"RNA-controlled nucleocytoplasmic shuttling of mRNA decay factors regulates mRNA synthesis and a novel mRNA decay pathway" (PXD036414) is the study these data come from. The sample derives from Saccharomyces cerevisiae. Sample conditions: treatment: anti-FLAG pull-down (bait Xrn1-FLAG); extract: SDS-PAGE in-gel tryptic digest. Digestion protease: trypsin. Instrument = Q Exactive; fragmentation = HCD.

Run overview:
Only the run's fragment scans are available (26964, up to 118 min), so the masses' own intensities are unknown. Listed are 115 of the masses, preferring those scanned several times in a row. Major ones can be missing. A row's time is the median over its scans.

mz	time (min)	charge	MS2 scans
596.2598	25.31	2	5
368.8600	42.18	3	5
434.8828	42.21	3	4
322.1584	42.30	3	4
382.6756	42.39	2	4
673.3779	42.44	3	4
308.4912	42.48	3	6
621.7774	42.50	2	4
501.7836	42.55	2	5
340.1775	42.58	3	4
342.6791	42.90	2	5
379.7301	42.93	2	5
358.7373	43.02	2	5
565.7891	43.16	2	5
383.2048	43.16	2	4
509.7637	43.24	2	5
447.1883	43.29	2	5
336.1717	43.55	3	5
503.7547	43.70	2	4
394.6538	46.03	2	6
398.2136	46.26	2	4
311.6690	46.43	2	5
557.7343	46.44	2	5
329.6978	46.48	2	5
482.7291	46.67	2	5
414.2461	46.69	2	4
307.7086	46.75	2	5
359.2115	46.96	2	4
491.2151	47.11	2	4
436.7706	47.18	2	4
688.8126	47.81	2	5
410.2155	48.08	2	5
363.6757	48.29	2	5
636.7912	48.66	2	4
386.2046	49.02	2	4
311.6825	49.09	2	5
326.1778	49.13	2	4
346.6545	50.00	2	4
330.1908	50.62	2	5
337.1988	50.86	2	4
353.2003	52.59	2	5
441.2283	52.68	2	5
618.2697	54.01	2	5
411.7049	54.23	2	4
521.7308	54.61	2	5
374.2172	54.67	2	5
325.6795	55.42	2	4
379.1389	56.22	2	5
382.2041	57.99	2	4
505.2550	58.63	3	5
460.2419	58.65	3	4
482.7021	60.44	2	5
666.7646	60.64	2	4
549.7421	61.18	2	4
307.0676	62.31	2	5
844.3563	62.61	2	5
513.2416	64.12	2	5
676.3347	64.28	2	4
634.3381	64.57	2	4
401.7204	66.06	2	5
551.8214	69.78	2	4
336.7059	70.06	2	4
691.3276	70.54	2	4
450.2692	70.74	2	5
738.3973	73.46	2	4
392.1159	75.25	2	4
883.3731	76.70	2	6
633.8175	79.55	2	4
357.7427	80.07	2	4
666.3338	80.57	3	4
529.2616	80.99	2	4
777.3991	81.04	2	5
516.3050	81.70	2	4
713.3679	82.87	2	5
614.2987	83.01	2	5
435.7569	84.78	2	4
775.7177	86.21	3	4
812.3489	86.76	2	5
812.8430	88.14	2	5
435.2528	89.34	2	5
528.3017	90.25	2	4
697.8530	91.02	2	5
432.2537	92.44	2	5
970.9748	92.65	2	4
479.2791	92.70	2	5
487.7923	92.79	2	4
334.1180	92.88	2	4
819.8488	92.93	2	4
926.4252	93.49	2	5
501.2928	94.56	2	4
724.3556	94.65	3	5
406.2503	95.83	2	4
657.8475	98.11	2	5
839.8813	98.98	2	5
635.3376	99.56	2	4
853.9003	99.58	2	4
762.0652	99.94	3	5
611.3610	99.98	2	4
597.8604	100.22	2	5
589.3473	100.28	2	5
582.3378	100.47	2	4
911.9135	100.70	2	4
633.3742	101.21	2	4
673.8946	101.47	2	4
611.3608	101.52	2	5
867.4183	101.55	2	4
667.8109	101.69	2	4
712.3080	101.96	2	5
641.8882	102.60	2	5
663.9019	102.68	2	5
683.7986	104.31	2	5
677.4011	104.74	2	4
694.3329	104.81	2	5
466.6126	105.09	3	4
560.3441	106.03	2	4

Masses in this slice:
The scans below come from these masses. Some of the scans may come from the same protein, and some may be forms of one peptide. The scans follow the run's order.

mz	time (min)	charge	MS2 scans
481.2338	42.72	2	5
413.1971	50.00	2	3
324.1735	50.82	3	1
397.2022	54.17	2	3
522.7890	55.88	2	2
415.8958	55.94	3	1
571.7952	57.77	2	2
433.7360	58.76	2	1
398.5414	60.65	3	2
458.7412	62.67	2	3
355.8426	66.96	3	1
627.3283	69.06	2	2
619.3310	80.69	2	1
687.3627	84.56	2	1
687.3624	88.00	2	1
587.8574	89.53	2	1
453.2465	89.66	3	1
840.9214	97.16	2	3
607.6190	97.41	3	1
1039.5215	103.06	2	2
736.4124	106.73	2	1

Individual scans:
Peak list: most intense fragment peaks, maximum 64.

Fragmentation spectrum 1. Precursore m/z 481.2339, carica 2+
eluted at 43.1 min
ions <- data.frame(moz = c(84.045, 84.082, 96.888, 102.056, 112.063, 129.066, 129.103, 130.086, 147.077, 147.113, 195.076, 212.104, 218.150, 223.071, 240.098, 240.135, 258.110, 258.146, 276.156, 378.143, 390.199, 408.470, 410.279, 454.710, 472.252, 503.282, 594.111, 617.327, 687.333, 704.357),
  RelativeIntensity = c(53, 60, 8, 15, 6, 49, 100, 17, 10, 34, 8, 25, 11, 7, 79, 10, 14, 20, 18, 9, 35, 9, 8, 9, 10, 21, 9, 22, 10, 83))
Peptide: EQSNLNEK
Estimated probability: 99%
Labelled peaks:
m/z 147.11: y1
m/z 276.16: y2
m/z 390.20: y3
m/z 503.28: y4
m/z 617.33: y5
m/z 704.36: y6
m/z 258.11: b2
m/z 129.10: y1-H2O
m/z 130.09: y1-NH3
m/z 258.15: y2-H2O
m/z 687.33: y6-NH3
m/z 240.10: b2-H2O
m/z 102.06: a1
m/z 84.05: immonium E-H2O
m/z 84.08: immonium K-NH3

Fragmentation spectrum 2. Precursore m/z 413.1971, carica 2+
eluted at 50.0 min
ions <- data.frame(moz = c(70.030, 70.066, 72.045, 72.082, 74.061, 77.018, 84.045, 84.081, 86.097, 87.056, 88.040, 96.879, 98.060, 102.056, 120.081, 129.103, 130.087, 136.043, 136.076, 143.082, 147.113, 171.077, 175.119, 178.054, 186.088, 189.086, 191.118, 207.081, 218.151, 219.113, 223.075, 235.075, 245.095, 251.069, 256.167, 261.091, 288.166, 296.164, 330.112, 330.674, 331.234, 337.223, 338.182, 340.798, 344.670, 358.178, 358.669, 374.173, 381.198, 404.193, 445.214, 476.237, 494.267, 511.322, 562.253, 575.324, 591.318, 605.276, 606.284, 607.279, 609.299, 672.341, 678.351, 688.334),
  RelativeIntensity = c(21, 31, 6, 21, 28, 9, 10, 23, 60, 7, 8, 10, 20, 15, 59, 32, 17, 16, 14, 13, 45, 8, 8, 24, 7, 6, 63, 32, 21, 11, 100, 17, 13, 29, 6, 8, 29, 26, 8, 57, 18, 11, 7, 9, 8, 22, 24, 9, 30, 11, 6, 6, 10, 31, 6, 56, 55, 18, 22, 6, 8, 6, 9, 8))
Peptide: M[Oxidation]SPM[Dioxidation]IAK
Estimated probability: 90%
Labelled peaks:
m/z 147.11: y1
m/z 218.15: y2
m/z 331.23: y3
m/z 494.27: y4
m/z 591.32: y5
m/z 296.16: y5(2+)
m/z 678.35: y6
m/z 235.08: b2
m/z 129.10: y1-H2O
m/z 130.09: y1-NH3
m/z 330.67: y6-H2O(2+)
m/z 171.08: b2-CH4SO
m/z 207.08: a2
m/z 381.20: prec-CH4SO(2+)
m/z 404.19: prec-H2O(2+)
m/z 374.17: int PM[Dioxidation]I
m/z 445.21: int PM[Dioxidation]IA
m/z 70.07: immonium P
m/z 84.08: immonium K-NH3
m/z 86.10: immonium L/I

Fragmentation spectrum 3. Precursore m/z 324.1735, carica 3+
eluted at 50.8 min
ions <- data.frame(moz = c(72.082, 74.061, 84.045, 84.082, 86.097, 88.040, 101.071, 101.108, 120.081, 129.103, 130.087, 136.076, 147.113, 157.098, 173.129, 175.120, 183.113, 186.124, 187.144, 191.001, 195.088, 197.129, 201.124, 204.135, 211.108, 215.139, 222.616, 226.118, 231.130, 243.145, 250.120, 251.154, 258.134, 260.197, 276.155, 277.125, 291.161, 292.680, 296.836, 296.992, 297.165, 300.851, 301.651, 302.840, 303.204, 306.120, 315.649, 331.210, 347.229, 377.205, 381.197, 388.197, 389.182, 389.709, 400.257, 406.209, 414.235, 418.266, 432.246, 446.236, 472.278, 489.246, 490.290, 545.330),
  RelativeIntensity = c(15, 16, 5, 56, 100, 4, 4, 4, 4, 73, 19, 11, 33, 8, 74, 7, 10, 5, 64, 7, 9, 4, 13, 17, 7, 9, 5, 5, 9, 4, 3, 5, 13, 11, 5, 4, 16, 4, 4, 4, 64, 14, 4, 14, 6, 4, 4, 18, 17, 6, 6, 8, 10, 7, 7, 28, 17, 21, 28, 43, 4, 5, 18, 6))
Peptide: KNYM[Oxidation]ASLK
Estimated probability: 99%
Labelled peaks:
m/z 147.11: y1
m/z 74.06: y1(2+)
m/z 260.20: y2
m/z 347.23: y3
m/z 418.27: y4
m/z 243.15: b2
m/z 406.21: b3
m/z 277.13: b4(2+)
m/z 129.10: y1-H2O
m/z 130.09: y1-NH3
m/z 400.26: y4-H2O
m/z 201.12: y4-NH3(2+)
m/z 226.12: b2-NH3
m/z 388.20: b3-H2O
m/z 389.18: b3-NH3
m/z 489.25: b4-CH4SO
m/z 101.11: a1
m/z 302.84: prec-CH4SO(3+)
m/z 84.08: immonium K-NH3
m/z 86.10: immonium L/I
m/z 136.08: immonium Y

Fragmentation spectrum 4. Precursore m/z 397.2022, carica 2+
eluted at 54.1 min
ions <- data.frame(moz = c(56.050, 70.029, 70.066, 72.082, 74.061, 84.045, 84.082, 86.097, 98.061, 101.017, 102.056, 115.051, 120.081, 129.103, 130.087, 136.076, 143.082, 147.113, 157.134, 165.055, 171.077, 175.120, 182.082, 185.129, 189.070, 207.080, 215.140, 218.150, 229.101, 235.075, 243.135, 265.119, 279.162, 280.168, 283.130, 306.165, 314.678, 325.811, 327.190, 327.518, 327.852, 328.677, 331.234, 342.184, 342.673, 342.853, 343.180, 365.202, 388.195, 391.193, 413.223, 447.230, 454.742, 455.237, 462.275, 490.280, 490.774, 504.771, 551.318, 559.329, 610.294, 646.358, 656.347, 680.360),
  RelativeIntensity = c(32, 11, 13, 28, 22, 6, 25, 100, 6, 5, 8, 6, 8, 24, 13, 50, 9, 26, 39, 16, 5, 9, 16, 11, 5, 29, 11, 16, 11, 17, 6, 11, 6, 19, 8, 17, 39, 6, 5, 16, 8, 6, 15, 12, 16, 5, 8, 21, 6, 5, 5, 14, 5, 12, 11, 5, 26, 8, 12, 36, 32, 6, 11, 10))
Against scan 2, the neutral mass is about 31.99 Da lighter. Shared peaks include that scan's b2, y1, y2 and y3. Shifted by that mass, divided by the ion's charge: that scan's y4 to 462.28, y5 to 559.33, y5(2+) to 280.17, y6 to 646.36.
Peptide: M[Oxidation]SPMIAK
Estimated probability: 99%
Labelled peaks:
m/z 147.11: y1
m/z 218.15: y2
m/z 331.23: y3
m/z 462.28: y4
m/z 559.33: y5
m/z 280.17: y5(2+)
m/z 646.36: y6
m/z 235.08: b2
m/z 129.10: y1-H2O
m/z 130.09: y1-NH3
m/z 314.68: y6-H2O(2+)
m/z 171.08: b2-CH4SO
m/z 207.08: a2
m/z 365.20: prec-CH4SO(2+)
m/z 388.20: prec-H2O(2+)
m/z 342.18: int PMI
m/z 413.22: int PMIA
m/z 70.07: immonium P
m/z 84.08: immonium K-NH3
m/z 86.10: immonium L/I

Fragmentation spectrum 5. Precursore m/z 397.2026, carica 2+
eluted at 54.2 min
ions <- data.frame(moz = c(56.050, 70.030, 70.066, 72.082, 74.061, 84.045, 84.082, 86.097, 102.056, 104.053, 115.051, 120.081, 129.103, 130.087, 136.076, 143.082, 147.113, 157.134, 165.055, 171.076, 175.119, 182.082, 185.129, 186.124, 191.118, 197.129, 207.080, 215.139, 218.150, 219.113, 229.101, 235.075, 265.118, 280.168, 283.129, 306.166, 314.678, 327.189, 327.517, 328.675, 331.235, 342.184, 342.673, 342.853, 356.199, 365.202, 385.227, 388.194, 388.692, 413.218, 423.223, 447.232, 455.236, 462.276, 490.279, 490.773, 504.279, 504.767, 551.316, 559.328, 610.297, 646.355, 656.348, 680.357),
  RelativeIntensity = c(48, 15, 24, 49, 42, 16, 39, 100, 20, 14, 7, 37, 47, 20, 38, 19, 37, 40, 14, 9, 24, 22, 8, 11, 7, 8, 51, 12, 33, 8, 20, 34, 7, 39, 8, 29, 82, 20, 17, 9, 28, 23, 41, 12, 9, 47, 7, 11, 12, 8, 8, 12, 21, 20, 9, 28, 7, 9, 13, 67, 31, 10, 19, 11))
Same precursor as scan 4 and at about the same time. The peaks in common include that scan's b2, y1, y2, y3, y4, y5, y5(2+) and y6.
Peptide: M[Oxidation]SPMIAK
Estimated probability: 99%
Labelled peaks:
m/z 147.11: y1
m/z 218.15: y2
m/z 331.24: y3
m/z 462.28: y4
m/z 559.33: y5
m/z 280.17: y5(2+)
m/z 646.36: y6
m/z 235.08: b2
m/z 129.10: y1-H2O
m/z 130.09: y1-NH3
m/z 314.68: y6-H2O(2+)
m/z 171.08: b2-CH4SO
m/z 207.08: a2
m/z 365.20: prec-CH4SO(2+)
m/z 388.19: prec-H2O(2+)
m/z 388.69: prec-NH3(2+)
m/z 342.18: int PMI
m/z 70.07: immonium P
m/z 84.08: immonium K-NH3
m/z 86.10: immonium L/I
m/z 104.05: immonium M

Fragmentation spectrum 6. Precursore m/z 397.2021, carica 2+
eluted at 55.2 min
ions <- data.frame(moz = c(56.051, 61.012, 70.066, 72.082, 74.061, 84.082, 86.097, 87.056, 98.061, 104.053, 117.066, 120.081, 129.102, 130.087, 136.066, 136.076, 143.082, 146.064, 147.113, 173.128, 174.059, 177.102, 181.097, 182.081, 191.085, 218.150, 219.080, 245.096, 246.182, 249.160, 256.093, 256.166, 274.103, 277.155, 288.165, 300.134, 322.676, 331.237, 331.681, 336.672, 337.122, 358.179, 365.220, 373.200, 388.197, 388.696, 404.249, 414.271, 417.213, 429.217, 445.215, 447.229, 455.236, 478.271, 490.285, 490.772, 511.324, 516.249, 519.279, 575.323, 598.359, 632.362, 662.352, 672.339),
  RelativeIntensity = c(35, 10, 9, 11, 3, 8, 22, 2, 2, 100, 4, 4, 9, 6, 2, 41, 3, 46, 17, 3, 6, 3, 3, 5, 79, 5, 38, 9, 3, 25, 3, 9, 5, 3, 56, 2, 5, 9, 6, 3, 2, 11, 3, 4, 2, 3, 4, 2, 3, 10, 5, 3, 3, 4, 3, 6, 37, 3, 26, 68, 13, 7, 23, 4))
Same precursor as scan 4. A modification may sit on another residue here, which would move the fragments between the two sites. Recurring here: that scan's y1, y2 and y3.
Peptide: MSPM[Oxidation]IAK
Estimated probability: 99%
Labelled peaks:
m/z 147.11: y1
m/z 218.15: y2
m/z 331.24: y3
m/z 478.27: y4
m/z 575.32: y5
m/z 288.17: y5(2+)
m/z 662.35: y6
m/z 331.68: y6(2+)
m/z 219.08: b2
m/z 129.10: y1-H2O
m/z 130.09: y1-NH3
m/z 414.27: y4-CH4SO
m/z 511.32: y5-CH4SO
m/z 256.17: y5-CH4SO(2+)
m/z 598.36: y6-CH4SO
m/z 322.68: y6-H2O(2+)
m/z 191.09: a2
m/z 388.20: prec-H2O(2+)
m/z 245.10: int PM[Oxidation]
m/z 358.18: int PM[Oxidation]I
m/z 429.22: int PM[Oxidation]IA
m/z 445.22: int SPM[Oxidation]I
m/z 70.07: immonium P
m/z 84.08: immonium K-NH3
m/z 86.10: immonium L/I
m/z 104.05: immonium M

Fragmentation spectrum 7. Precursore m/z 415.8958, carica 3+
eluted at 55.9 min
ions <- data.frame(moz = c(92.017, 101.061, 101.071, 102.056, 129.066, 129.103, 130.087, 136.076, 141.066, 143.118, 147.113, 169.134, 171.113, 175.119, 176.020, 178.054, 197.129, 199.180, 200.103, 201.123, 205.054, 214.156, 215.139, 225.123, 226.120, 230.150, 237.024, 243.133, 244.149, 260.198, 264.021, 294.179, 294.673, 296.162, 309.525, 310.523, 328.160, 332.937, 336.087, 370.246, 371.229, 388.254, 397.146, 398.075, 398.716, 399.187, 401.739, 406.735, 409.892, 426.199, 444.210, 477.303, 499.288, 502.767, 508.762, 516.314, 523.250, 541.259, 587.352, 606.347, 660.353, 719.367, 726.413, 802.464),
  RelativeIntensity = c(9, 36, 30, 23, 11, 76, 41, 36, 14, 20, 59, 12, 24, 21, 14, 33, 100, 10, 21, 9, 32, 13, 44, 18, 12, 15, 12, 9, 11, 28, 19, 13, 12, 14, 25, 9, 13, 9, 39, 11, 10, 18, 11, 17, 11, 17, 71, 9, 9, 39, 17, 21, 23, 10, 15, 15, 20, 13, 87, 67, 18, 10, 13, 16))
Peptide: QLSDPVETTKK
Estimated probability: 99%
Labelled peaks:
m/z 147.11: y1
m/z 477.30: y4
m/z 606.35: y5
m/z 802.46: y7
m/z 401.74: y7(2+)
m/z 502.77: y9(2+)
m/z 444.21: b4
m/z 541.26: b5
m/z 129.10: y1-H2O
m/z 130.09: y1-NH3
m/z 230.15: y4-H2O(2+)
m/z 294.67: y5-H2O(2+)
m/z 225.12: b2-NH3
m/z 426.20: b4-H2O
m/z 523.25: b5-H2O
m/z 101.07: a1
m/z 214.16: a2
m/z 409.89: prec-H2O(3+)
m/z 399.19: int SDPV
m/z 102.06: immonium E

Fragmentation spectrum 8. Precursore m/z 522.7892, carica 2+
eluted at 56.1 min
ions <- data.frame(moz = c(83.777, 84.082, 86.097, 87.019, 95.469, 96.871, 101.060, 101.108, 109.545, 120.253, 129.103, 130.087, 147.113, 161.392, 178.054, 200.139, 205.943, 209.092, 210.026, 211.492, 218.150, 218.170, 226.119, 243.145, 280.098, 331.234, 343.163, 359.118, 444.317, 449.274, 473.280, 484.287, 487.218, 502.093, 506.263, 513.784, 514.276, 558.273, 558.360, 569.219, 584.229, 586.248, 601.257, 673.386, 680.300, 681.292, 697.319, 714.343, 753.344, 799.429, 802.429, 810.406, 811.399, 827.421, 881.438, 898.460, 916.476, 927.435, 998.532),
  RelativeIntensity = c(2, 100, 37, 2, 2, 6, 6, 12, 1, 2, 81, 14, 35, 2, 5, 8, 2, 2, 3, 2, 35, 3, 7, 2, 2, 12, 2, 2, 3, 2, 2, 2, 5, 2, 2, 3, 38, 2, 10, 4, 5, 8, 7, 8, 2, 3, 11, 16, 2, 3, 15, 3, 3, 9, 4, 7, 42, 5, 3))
Peptide: KNEDNLLAK
Estimated probability: 99%
Labelled peaks:
m/z 147.11: y1
m/z 218.15: y2
m/z 331.23: y3
m/z 444.32: y4
m/z 558.36: y5
m/z 673.39: y6
m/z 802.43: y7
m/z 916.48: y8
m/z 243.15: b2
m/z 487.22: b4
m/z 601.26: b5
m/z 714.34: b6
m/z 827.42: b7
m/z 898.46: b8
m/z 129.10: y1-H2O
m/z 130.09: y1-NH3
m/z 200.14: y2-H2O
m/z 226.12: b2-NH3
m/z 584.23: b5-NH3
m/z 697.32: b6-NH3
m/z 810.41: b7-NH3
m/z 881.44: b8-NH3
m/z 101.11: a1
m/z 799.43: a7
m/z 513.78: prec-H2O(2+)
m/z 514.28: prec-NH3(2+)
m/z 343.16: int DNL
m/z 359.12: int NED
m/z 84.08: immonium K-NH3
m/z 86.10: immonium L/I

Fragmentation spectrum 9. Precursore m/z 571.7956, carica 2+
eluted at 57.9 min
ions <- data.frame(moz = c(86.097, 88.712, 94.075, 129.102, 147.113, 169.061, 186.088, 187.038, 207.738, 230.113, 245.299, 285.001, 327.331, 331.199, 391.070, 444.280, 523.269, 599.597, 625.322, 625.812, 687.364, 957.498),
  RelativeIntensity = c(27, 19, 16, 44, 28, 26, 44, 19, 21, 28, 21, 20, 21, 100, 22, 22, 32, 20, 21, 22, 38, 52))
Peptide: GQGNVDQLPSK
Estimated probability: 99%
Labelled peaks:
m/z 147.11: y1
m/z 331.20: y3
m/z 444.28: y4
m/z 687.36: y6
m/z 957.50: y9
m/z 186.09: b2
m/z 129.10: y1-H2O
m/z 169.06: b2-NH3
m/z 86.10: immonium L/I

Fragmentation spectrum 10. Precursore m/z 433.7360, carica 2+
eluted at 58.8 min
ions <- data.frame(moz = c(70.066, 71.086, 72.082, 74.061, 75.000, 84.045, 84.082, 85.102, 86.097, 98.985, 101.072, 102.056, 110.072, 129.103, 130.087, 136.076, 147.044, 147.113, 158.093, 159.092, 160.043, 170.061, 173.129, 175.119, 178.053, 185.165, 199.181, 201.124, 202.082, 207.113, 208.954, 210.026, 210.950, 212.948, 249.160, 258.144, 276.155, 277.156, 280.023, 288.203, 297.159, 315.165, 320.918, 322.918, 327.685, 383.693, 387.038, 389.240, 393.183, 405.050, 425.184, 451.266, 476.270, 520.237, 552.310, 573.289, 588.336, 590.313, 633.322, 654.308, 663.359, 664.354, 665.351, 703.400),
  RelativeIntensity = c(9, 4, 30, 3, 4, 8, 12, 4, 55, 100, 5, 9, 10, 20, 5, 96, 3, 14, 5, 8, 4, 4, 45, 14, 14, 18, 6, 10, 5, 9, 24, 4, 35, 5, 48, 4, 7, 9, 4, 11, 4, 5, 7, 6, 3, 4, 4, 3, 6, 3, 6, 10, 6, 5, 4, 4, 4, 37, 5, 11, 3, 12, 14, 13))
Peptide: YINSIEK
Estimated probability: 99%
Labelled peaks:
m/z 147.11: y1
m/z 276.16: y2
m/z 389.24: y3
m/z 476.27: y4
m/z 590.31: y5
m/z 703.40: y6
m/z 277.16: b2
m/z 129.10: y1-H2O
m/z 130.09: y1-NH3
m/z 258.14: y2-H2O
m/z 573.29: y5-NH3
m/z 249.16: a2
m/z 315.17: int INS
m/z 84.05: immonium E-H2O
m/z 84.08: immonium K-NH3
m/z 86.10: immonium L/I
m/z 102.06: immonium E
m/z 136.08: immonium Y

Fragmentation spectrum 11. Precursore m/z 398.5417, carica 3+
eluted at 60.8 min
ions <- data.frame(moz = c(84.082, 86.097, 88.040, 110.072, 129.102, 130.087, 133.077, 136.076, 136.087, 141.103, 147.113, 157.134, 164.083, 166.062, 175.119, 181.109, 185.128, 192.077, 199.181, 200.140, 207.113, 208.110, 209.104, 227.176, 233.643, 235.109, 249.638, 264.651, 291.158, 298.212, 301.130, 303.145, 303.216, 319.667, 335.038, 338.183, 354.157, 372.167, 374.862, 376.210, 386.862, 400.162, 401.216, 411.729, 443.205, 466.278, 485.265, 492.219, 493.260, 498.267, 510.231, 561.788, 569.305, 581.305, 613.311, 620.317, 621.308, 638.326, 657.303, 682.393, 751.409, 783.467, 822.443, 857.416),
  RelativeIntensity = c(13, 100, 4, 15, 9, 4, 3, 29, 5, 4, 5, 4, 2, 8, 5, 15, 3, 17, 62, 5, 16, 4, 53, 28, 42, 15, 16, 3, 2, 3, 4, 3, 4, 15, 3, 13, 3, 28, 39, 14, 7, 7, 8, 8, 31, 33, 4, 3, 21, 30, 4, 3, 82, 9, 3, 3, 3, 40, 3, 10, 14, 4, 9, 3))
Peptide: AHYALGDYRK
Estimated probability: 99%
Labelled peaks:
m/z 147.11: y1
m/z 303.22: y2
m/z 466.28: y3
m/z 233.64: y3(2+)
m/z 581.31: y4
m/z 291.16: y4(2+)
m/z 638.33: y5
m/z 319.67: y5(2+)
m/z 751.41: y6
m/z 376.21: y6(2+)
m/z 822.44: y7
m/z 411.73: y7(2+)
m/z 493.26: y8(2+)
m/z 561.79: y9(2+)
m/z 374.86: y9(3+)
m/z 209.10: b2
m/z 372.17: b3
m/z 443.21: b4
m/z 613.31: b6
m/z 129.10: y1-H2O
m/z 130.09: y1-NH3
m/z 620.32: y5-H2O
m/z 354.16: b3-H2O
m/z 181.11: a2
m/z 157.13: int AL-CO
m/z 185.13: int AL
m/z 207.11: int YA-CO
m/z 235.11: int YA
m/z 301.13: int HY
m/z 492.22: int GDYR
m/z 84.08: immonium K-NH3
m/z 86.10: immonium L/I
m/z 88.04: immonium D
m/z 110.07: immonium H
m/z 136.08: immonium Y

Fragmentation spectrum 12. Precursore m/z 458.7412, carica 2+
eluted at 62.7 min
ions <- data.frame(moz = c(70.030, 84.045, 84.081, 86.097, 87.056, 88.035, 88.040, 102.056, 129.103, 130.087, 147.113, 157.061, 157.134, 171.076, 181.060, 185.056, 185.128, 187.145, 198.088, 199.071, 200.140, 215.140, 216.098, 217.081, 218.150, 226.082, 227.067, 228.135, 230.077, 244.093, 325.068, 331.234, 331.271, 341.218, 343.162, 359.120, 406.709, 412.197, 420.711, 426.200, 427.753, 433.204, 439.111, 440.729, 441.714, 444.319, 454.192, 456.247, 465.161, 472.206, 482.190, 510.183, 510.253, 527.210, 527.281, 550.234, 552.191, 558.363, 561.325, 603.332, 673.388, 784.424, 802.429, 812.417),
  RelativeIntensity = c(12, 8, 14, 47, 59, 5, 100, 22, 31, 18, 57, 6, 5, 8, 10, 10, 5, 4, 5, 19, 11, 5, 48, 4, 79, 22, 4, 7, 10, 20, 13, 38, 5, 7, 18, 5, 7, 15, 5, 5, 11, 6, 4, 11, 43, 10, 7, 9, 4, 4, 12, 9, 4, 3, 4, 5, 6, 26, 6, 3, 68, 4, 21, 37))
Against scan 8, this peptide measures about 128.10 Da lighter. Recurring here: that scan's y1, y2, y3, y4, y5, y6 and y7. Shifted by that mass: that scan's b4 to 359.12 (b3 here).
Peptide: NEDNLLAK
Estimated probability: 99%
Labelled peaks:
m/z 147.11: y1
m/z 218.15: y2
m/z 331.23: y3
m/z 444.32: y4
m/z 558.36: y5
m/z 673.39: y6
m/z 802.43: y7
m/z 244.09: b2
m/z 359.12: b3
m/z 129.10: y1-H2O
m/z 130.09: y1-NH3
m/z 200.14: y2-H2O
m/z 784.42: y7-H2O
m/z 226.08: b2-H2O
m/z 227.07: b2-NH3
m/z 87.06: a1
m/z 216.10: a2
m/z 157.13: int LA-CO
m/z 185.13: int LA
m/z 228.14: int NL
m/z 230.08: int DN
m/z 341.22: int NLL
m/z 343.16: int DNL
m/z 456.25: int DNLL
m/z 472.21: int EDNL
m/z 84.05: immonium E-H2O
m/z 84.08: immonium K-NH3
m/z 86.10: immonium L/I
m/z 88.04: immonium D
m/z 102.06: immonium E

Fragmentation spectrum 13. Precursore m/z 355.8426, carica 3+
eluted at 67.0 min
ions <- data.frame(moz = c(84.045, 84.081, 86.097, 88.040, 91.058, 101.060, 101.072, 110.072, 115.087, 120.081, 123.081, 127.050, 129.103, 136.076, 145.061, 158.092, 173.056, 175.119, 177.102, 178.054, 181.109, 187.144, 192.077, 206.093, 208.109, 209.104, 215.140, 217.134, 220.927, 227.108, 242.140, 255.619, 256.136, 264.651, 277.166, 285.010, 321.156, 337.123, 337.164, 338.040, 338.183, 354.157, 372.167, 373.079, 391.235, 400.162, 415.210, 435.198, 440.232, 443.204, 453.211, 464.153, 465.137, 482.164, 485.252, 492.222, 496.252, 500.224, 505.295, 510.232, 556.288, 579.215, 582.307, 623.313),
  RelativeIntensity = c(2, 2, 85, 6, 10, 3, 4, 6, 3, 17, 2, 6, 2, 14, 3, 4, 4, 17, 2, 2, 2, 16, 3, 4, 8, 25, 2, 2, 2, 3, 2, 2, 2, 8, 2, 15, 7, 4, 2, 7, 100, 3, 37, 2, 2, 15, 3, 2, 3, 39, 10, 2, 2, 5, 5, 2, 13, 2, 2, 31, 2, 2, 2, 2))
Relative to scan 11, this peptide measures about 128.10 Da lighter. The peaks in common include scan 11's b2, b3 and b4. Moved by the same mass, divided by the ion's charge: scan 11's y2 to 175.12 (y1 here), y3 to 338.18 (y2 here), y4 to 453.21 (y3 here), y4(2+) to 227.11 (y3(2+) here), y5 to 510.23 (y4 here).
Peptide: AHYALGDYR
Estimated probability: 99%
Labelled peaks:
m/z 175.12: y1
m/z 338.18: y2
m/z 453.21: y3
m/z 227.11: y3(2+)
m/z 510.23: y4
m/z 255.62: y4(2+)
m/z 623.31: y5
m/z 209.10: b2
m/z 372.17: b3
m/z 443.20: b4
m/z 556.29: b5
m/z 158.09: y1-NH3
m/z 321.16: y2-NH3
m/z 435.20: y3-H2O
m/z 492.22: y4-H2O
m/z 354.16: b3-H2O
m/z 181.11: a2
m/z 415.21: a4
m/z 145.06: int GD-CO
m/z 173.06: int GD
m/z 485.25: int HYAL
m/z 86.10: immonium L/I
m/z 88.04: immonium D
m/z 110.07: immonium H
m/z 136.08: immonium Y

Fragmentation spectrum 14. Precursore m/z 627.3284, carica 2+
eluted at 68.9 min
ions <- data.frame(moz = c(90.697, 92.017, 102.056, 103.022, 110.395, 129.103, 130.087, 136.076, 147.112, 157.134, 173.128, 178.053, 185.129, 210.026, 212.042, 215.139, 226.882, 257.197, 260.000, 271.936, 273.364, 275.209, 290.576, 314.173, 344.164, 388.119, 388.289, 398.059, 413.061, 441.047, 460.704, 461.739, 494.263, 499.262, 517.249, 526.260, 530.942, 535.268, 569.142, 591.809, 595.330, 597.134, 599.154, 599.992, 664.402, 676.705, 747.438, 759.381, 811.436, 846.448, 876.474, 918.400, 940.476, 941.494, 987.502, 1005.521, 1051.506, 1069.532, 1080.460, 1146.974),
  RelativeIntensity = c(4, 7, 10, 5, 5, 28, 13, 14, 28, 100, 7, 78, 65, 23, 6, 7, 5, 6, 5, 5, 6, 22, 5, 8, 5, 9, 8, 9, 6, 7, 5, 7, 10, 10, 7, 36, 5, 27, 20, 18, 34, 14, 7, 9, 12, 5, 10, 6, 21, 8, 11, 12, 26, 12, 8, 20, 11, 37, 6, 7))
Peptide: ALEEM[Oxidation]EFIKK
Estimated probability: 99%
Labelled peaks:
m/z 147.11: y1
m/z 275.21: y2
m/z 388.29: y3
m/z 664.40: y5
m/z 811.44: y6
m/z 940.48: y7
m/z 1069.53: y8
m/z 535.27: y8(2+)
m/z 591.81: y9(2+)
m/z 185.13: b2
m/z 314.17: b3
m/z 129.10: y1-H2O
m/z 130.09: y1-NH3
m/z 257.20: y2-H2O
m/z 747.44: y6-CH4SO
m/z 461.74: y7-H2O(2+)
m/z 1005.52: y8-CH4SO
m/z 1051.51: y8-H2O
m/z 526.26: y8-H2O(2+)
m/z 157.13: a2
m/z 595.33: prec-CH4SO(2+)
m/z 102.06: immonium E

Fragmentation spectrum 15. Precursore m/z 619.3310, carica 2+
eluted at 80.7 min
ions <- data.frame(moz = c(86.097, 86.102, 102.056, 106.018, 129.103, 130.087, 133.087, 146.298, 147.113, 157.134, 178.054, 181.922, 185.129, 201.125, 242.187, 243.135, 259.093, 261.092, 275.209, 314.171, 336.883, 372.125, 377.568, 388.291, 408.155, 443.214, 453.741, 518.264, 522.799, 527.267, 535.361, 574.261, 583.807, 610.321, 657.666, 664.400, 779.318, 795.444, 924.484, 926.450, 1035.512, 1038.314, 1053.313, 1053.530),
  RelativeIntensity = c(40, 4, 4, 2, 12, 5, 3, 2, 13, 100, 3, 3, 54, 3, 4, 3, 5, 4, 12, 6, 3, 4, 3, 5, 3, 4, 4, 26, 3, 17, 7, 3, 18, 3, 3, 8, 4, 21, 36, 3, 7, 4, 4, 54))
Relative to scan 14, this peptide measures about 15.99 Da lighter. The peaks in common include that scan's b2, b3, y1, y2, y3 and y5. Moved by the same mass, divided by the ion's charge: that scan's y6 to 795.44, y7 to 924.48, y8 to 1053.53, y8(2+) to 527.27, y9(2+) to 583.81.
Peptide: ALEEMEFIKK
Estimated probability: 99%
Labelled peaks:
m/z 147.11: y1
m/z 275.21: y2
m/z 388.29: y3
m/z 535.36: y4
m/z 664.40: y5
m/z 795.44: y6
m/z 924.48: y7
m/z 1053.53: y8
m/z 527.27: y8(2+)
m/z 583.81: y9(2+)
m/z 185.13: b2
m/z 314.17: b3
m/z 443.21: b4
m/z 129.10: y1-H2O
m/z 130.09: y1-NH3
m/z 453.74: y7-H2O(2+)
m/z 1035.51: y8-H2O
m/z 518.26: y8-H2O(2+)
m/z 157.13: a2
m/z 610.32: prec-H2O(2+)
m/z 242.19: int IK
m/z 243.14: int LE
m/z 259.09: int EE
m/z 261.09: int EM
m/z 86.10: immonium L/I
m/z 102.06: immonium E

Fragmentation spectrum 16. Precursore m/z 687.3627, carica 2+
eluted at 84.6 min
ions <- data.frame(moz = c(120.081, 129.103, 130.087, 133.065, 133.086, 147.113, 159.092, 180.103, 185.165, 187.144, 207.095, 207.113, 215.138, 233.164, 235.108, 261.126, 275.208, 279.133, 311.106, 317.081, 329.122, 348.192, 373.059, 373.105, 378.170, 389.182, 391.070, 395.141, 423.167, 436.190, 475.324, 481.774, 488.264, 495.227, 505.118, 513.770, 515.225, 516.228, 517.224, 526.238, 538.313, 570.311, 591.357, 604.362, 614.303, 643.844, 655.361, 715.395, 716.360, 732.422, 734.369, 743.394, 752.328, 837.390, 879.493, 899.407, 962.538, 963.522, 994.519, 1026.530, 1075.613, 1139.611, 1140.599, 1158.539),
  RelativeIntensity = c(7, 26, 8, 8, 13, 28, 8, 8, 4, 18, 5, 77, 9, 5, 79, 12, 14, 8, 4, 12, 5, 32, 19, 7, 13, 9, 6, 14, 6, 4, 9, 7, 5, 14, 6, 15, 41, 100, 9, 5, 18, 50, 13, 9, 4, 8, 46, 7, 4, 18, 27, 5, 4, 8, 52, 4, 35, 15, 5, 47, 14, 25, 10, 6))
Peptide: SFIM[Oxidation]FQESLKK
Estimated probability: 99%
Labelled peaks:
m/z 147.11: y1
m/z 275.21: y2
m/z 475.32: y4
m/z 604.36: y5
m/z 732.42: y6
m/z 879.49: y7
m/z 1026.53: y8
m/z 513.77: y8(2+)
m/z 1139.61: y9
m/z 570.31: y9(2+)
m/z 643.84: y10(2+)
m/z 235.11: b2
m/z 348.19: b3
m/z 495.23: b4
m/z 614.30: b10(2+)
m/z 129.10: y1-H2O
m/z 130.09: y1-NH3
m/z 715.40: y6-NH3
m/z 1075.61: y9-CH4SO
m/z 538.31: y9-CH4SO(2+)
m/z 207.11: a2
m/z 655.36: prec-CH4SO(2+)
m/z 261.13: int IM[Oxidation]
m/z 423.17: int M[Oxidation]FQ
m/z 120.08: immonium F

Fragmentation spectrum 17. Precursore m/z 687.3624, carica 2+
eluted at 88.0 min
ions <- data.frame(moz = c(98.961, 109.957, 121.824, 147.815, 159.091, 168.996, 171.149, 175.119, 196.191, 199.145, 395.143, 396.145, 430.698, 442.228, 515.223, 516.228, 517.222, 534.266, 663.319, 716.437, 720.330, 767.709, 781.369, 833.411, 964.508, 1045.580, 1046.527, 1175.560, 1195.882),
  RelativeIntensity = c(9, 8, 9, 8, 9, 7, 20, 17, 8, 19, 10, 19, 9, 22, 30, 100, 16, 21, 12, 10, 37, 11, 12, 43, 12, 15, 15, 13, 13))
Peptide: VVENVLGEPFDR
Estimated probability: 99%
Labelled peaks:
m/z 175.12: y1
m/z 534.27: y4
m/z 663.32: y5
m/z 720.33: y6
m/z 833.41: y7
m/z 1046.53: y9
m/z 1175.56: y10
m/z 199.15: b2
m/z 442.23: b4
m/z 171.15: a2

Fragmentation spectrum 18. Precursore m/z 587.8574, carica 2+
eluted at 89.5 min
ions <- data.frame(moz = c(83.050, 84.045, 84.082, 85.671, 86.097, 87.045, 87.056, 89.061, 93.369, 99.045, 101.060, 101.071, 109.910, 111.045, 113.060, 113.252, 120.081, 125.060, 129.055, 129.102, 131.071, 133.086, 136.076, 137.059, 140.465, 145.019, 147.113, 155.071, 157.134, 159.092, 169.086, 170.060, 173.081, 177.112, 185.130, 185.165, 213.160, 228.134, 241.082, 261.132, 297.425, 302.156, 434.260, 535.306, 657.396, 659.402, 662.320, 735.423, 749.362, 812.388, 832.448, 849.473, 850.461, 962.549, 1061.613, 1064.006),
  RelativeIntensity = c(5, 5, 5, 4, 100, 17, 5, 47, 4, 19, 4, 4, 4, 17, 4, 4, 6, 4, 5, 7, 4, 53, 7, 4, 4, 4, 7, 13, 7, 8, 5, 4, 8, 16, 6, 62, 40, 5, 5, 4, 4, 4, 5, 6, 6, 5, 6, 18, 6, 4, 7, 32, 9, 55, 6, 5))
Peptide: LVINSLTSSLK
Estimated probability: 99%
Labelled peaks:
m/z 147.11: y1
m/z 434.26: y4
m/z 535.31: y5
m/z 735.42: y7
m/z 849.47: y8
m/z 962.55: y9
m/z 1061.61: y10
m/z 213.16: b2
m/z 129.10: y1-H2O
m/z 832.45: y8-NH3
m/z 185.17: a2
m/z 228.13: int IN
m/z 84.08: immonium K-NH3
m/z 86.10: immonium L/I
m/z 87.06: immonium N

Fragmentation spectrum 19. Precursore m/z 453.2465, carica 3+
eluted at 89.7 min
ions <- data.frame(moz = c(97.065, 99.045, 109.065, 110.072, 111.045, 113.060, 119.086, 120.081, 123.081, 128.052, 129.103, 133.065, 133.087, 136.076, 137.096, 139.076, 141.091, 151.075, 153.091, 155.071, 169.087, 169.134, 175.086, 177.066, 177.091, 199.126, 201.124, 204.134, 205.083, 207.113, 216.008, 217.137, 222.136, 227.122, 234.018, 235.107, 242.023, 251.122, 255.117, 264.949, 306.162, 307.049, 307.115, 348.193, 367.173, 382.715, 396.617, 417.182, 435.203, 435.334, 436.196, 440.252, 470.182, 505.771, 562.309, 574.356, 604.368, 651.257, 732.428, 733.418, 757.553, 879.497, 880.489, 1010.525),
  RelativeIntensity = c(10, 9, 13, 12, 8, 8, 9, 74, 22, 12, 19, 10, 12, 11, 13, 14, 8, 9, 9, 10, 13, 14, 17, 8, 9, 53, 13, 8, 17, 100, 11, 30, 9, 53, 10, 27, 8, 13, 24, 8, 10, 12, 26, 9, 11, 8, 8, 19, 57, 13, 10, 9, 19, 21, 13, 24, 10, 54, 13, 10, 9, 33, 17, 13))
Against scan 16, this peptide measures about 15.99 Da lighter. Shared peaks include scan 16's b2, b3, y5, y6 and y7. Shifted by that mass, divided by the ion's charge: that scan's y8 to 1010.53, y8(2+) to 505.77, y9(2+) to 562.31.
Peptide: SFIMFQESLKK
Estimated probability: 99%
Labelled peaks:
m/z 604.37: y5
m/z 732.43: y6
m/z 879.50: y7
m/z 440.25: y7(2+)
m/z 1010.53: y8
m/z 505.77: y8(2+)
m/z 562.31: y9(2+)
m/z 235.11: b2
m/z 348.19: b3
m/z 129.10: y1-H2O
m/z 207.11: a2
m/z 120.08: immonium F

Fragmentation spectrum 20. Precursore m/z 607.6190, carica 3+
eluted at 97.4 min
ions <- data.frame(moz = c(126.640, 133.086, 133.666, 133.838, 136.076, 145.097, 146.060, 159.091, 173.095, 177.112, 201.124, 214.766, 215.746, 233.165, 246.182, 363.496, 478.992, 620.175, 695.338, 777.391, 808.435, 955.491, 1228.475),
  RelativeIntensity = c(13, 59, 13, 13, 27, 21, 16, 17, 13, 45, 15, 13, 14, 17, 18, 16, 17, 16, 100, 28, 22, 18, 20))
Peptide: TAATQDYDFIFENASK
Estimated probability: 90%
Labelled peaks:
m/z 695.34: y6
m/z 808.44: y7
m/z 955.49: y8
m/z 173.10: b2
m/z 145.10: a2
m/z 136.08: immonium Y

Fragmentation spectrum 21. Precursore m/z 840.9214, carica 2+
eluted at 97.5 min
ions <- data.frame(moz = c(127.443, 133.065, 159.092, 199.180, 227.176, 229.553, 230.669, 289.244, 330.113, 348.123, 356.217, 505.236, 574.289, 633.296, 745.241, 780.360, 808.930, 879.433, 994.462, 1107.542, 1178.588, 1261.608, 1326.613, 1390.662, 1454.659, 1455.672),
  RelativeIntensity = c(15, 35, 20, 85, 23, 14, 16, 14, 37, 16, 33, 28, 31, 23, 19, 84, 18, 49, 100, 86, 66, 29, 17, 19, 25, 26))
Peptide: LIEM[Oxidation]ALDVFQNSER
Estimated probability: 99%
Labelled peaks:
m/z 505.24: y4
m/z 633.30: y5
m/z 780.36: y6
m/z 879.43: y7
m/z 994.46: y8
m/z 1107.54: y9
m/z 1178.59: y10
m/z 1454.66: y12
m/z 227.18: b2
m/z 356.22: b3
m/z 574.29: b5
m/z 1390.66: y12-CH4SO
m/z 199.18: a2
m/z 330.11: int EM[Oxidation]A-H2O
m/z 348.12: int EM[Oxidation]A
m/z 1455.67: y12+i

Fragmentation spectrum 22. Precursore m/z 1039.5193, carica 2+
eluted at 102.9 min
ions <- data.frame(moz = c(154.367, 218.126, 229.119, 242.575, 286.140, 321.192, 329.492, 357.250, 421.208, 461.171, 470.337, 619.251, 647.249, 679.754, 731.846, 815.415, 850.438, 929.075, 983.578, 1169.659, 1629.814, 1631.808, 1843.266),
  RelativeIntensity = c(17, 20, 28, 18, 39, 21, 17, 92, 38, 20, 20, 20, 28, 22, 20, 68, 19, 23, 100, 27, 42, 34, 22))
Peptide: VEGYPSM[Oxidation]EWPTSLDIPLK
Estimated probability: 90%
Labelled peaks:
m/z 357.25: y3
m/z 470.34: y4
m/z 983.58: y9
m/z 1169.66: y10
m/z 1629.81: y14
m/z 815.42: y14(2+)
m/z 229.12: b2
m/z 286.14: b3
m/z 461.17: int PSM[Oxidation]E
m/z 647.25: int PSM[Oxidation]EW

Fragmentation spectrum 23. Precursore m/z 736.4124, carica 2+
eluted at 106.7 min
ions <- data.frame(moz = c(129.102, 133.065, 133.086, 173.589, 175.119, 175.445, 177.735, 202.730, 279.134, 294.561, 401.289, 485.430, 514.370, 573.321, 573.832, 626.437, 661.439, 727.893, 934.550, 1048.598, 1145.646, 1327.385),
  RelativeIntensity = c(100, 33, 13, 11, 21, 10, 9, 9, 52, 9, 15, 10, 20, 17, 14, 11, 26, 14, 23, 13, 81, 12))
Peptide: [Gln->pyro-Glu]-QSKPNC[Carbamidomethyl]LFLLLR
Estimated probability: 99%
Labelled peaks:
m/z 175.12: y1
m/z 401.29: y3
m/z 514.37: y4
m/z 661.44: y5
m/z 934.55: y7
m/z 1048.60: y8
m/z 1145.65: y9
m/z 573.32: y9(2+)
m/z 727.89: prec-NH3(2+)

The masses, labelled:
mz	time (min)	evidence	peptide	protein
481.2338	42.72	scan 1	EQSNLNEK	CTR9
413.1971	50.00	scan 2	M[Oxidation]SPM[Dioxidation]IAK	CTR9
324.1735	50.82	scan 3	KNYM[Oxidation]ASLK	CTR9
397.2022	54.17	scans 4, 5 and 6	M[Oxidation]SPMIAK	CTR9
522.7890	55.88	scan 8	KNEDNLLAK	CTR9
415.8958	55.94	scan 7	QLSDPVETTKK	UTP10
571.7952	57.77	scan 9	GQGNVDQLPSK	UTP10
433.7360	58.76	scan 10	YINSIEK	UTP10
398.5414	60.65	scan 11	AHYALGDYRK	CTR9
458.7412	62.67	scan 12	NEDNLLAK	CTR9
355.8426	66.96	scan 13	AHYALGDYR	CTR9
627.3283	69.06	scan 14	ALEEM[Oxidation]EFIKK	CTR9
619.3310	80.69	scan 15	ALEEMEFIKK	CTR9
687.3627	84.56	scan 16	SFIM[Oxidation]FQESLKK	CTR9
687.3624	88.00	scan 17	VVENVLGEPFDR	UTP10
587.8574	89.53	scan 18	LVINSLTSSLK	UTP10
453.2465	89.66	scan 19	SFIMFQESLKK	CTR9
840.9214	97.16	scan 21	LIEM[Oxidation]ALDVFQNSER	CTR9
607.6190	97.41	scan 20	TAATQDYDFIFENASK	UTP10
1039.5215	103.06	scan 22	VEGYPSM[Oxidation]EWPTSLDIPLK	CTR9
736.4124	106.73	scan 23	[Gln->pyro-Glu]-QSKPNC[Carbamidomethyl]LFLLLR	CTR9

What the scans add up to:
- Scans 1, 2, 3, 4, 5, 6, 8, 11, 12, 13, 14, 15, 16, 19, 21, 22 and 23: 12 peptides of RNA polymerase-associated protein CTR9 (CTR9, P89105). These scans cover residues 7-24, 78-91, 178-189, 197-204, 328-334, 347-375, 433-440 and 488-497 of its 1077 residues.
- Scans 7, 9, 10, 17, 18 and 20: 6 peptides of U3 small nucleolar RNA-associated protein 10 (UTP10, P42945). These scans cover residues 39-54, 308-318, 450-460, 550-556, 1621-1631 and 1755-1766 of its 1769 residues.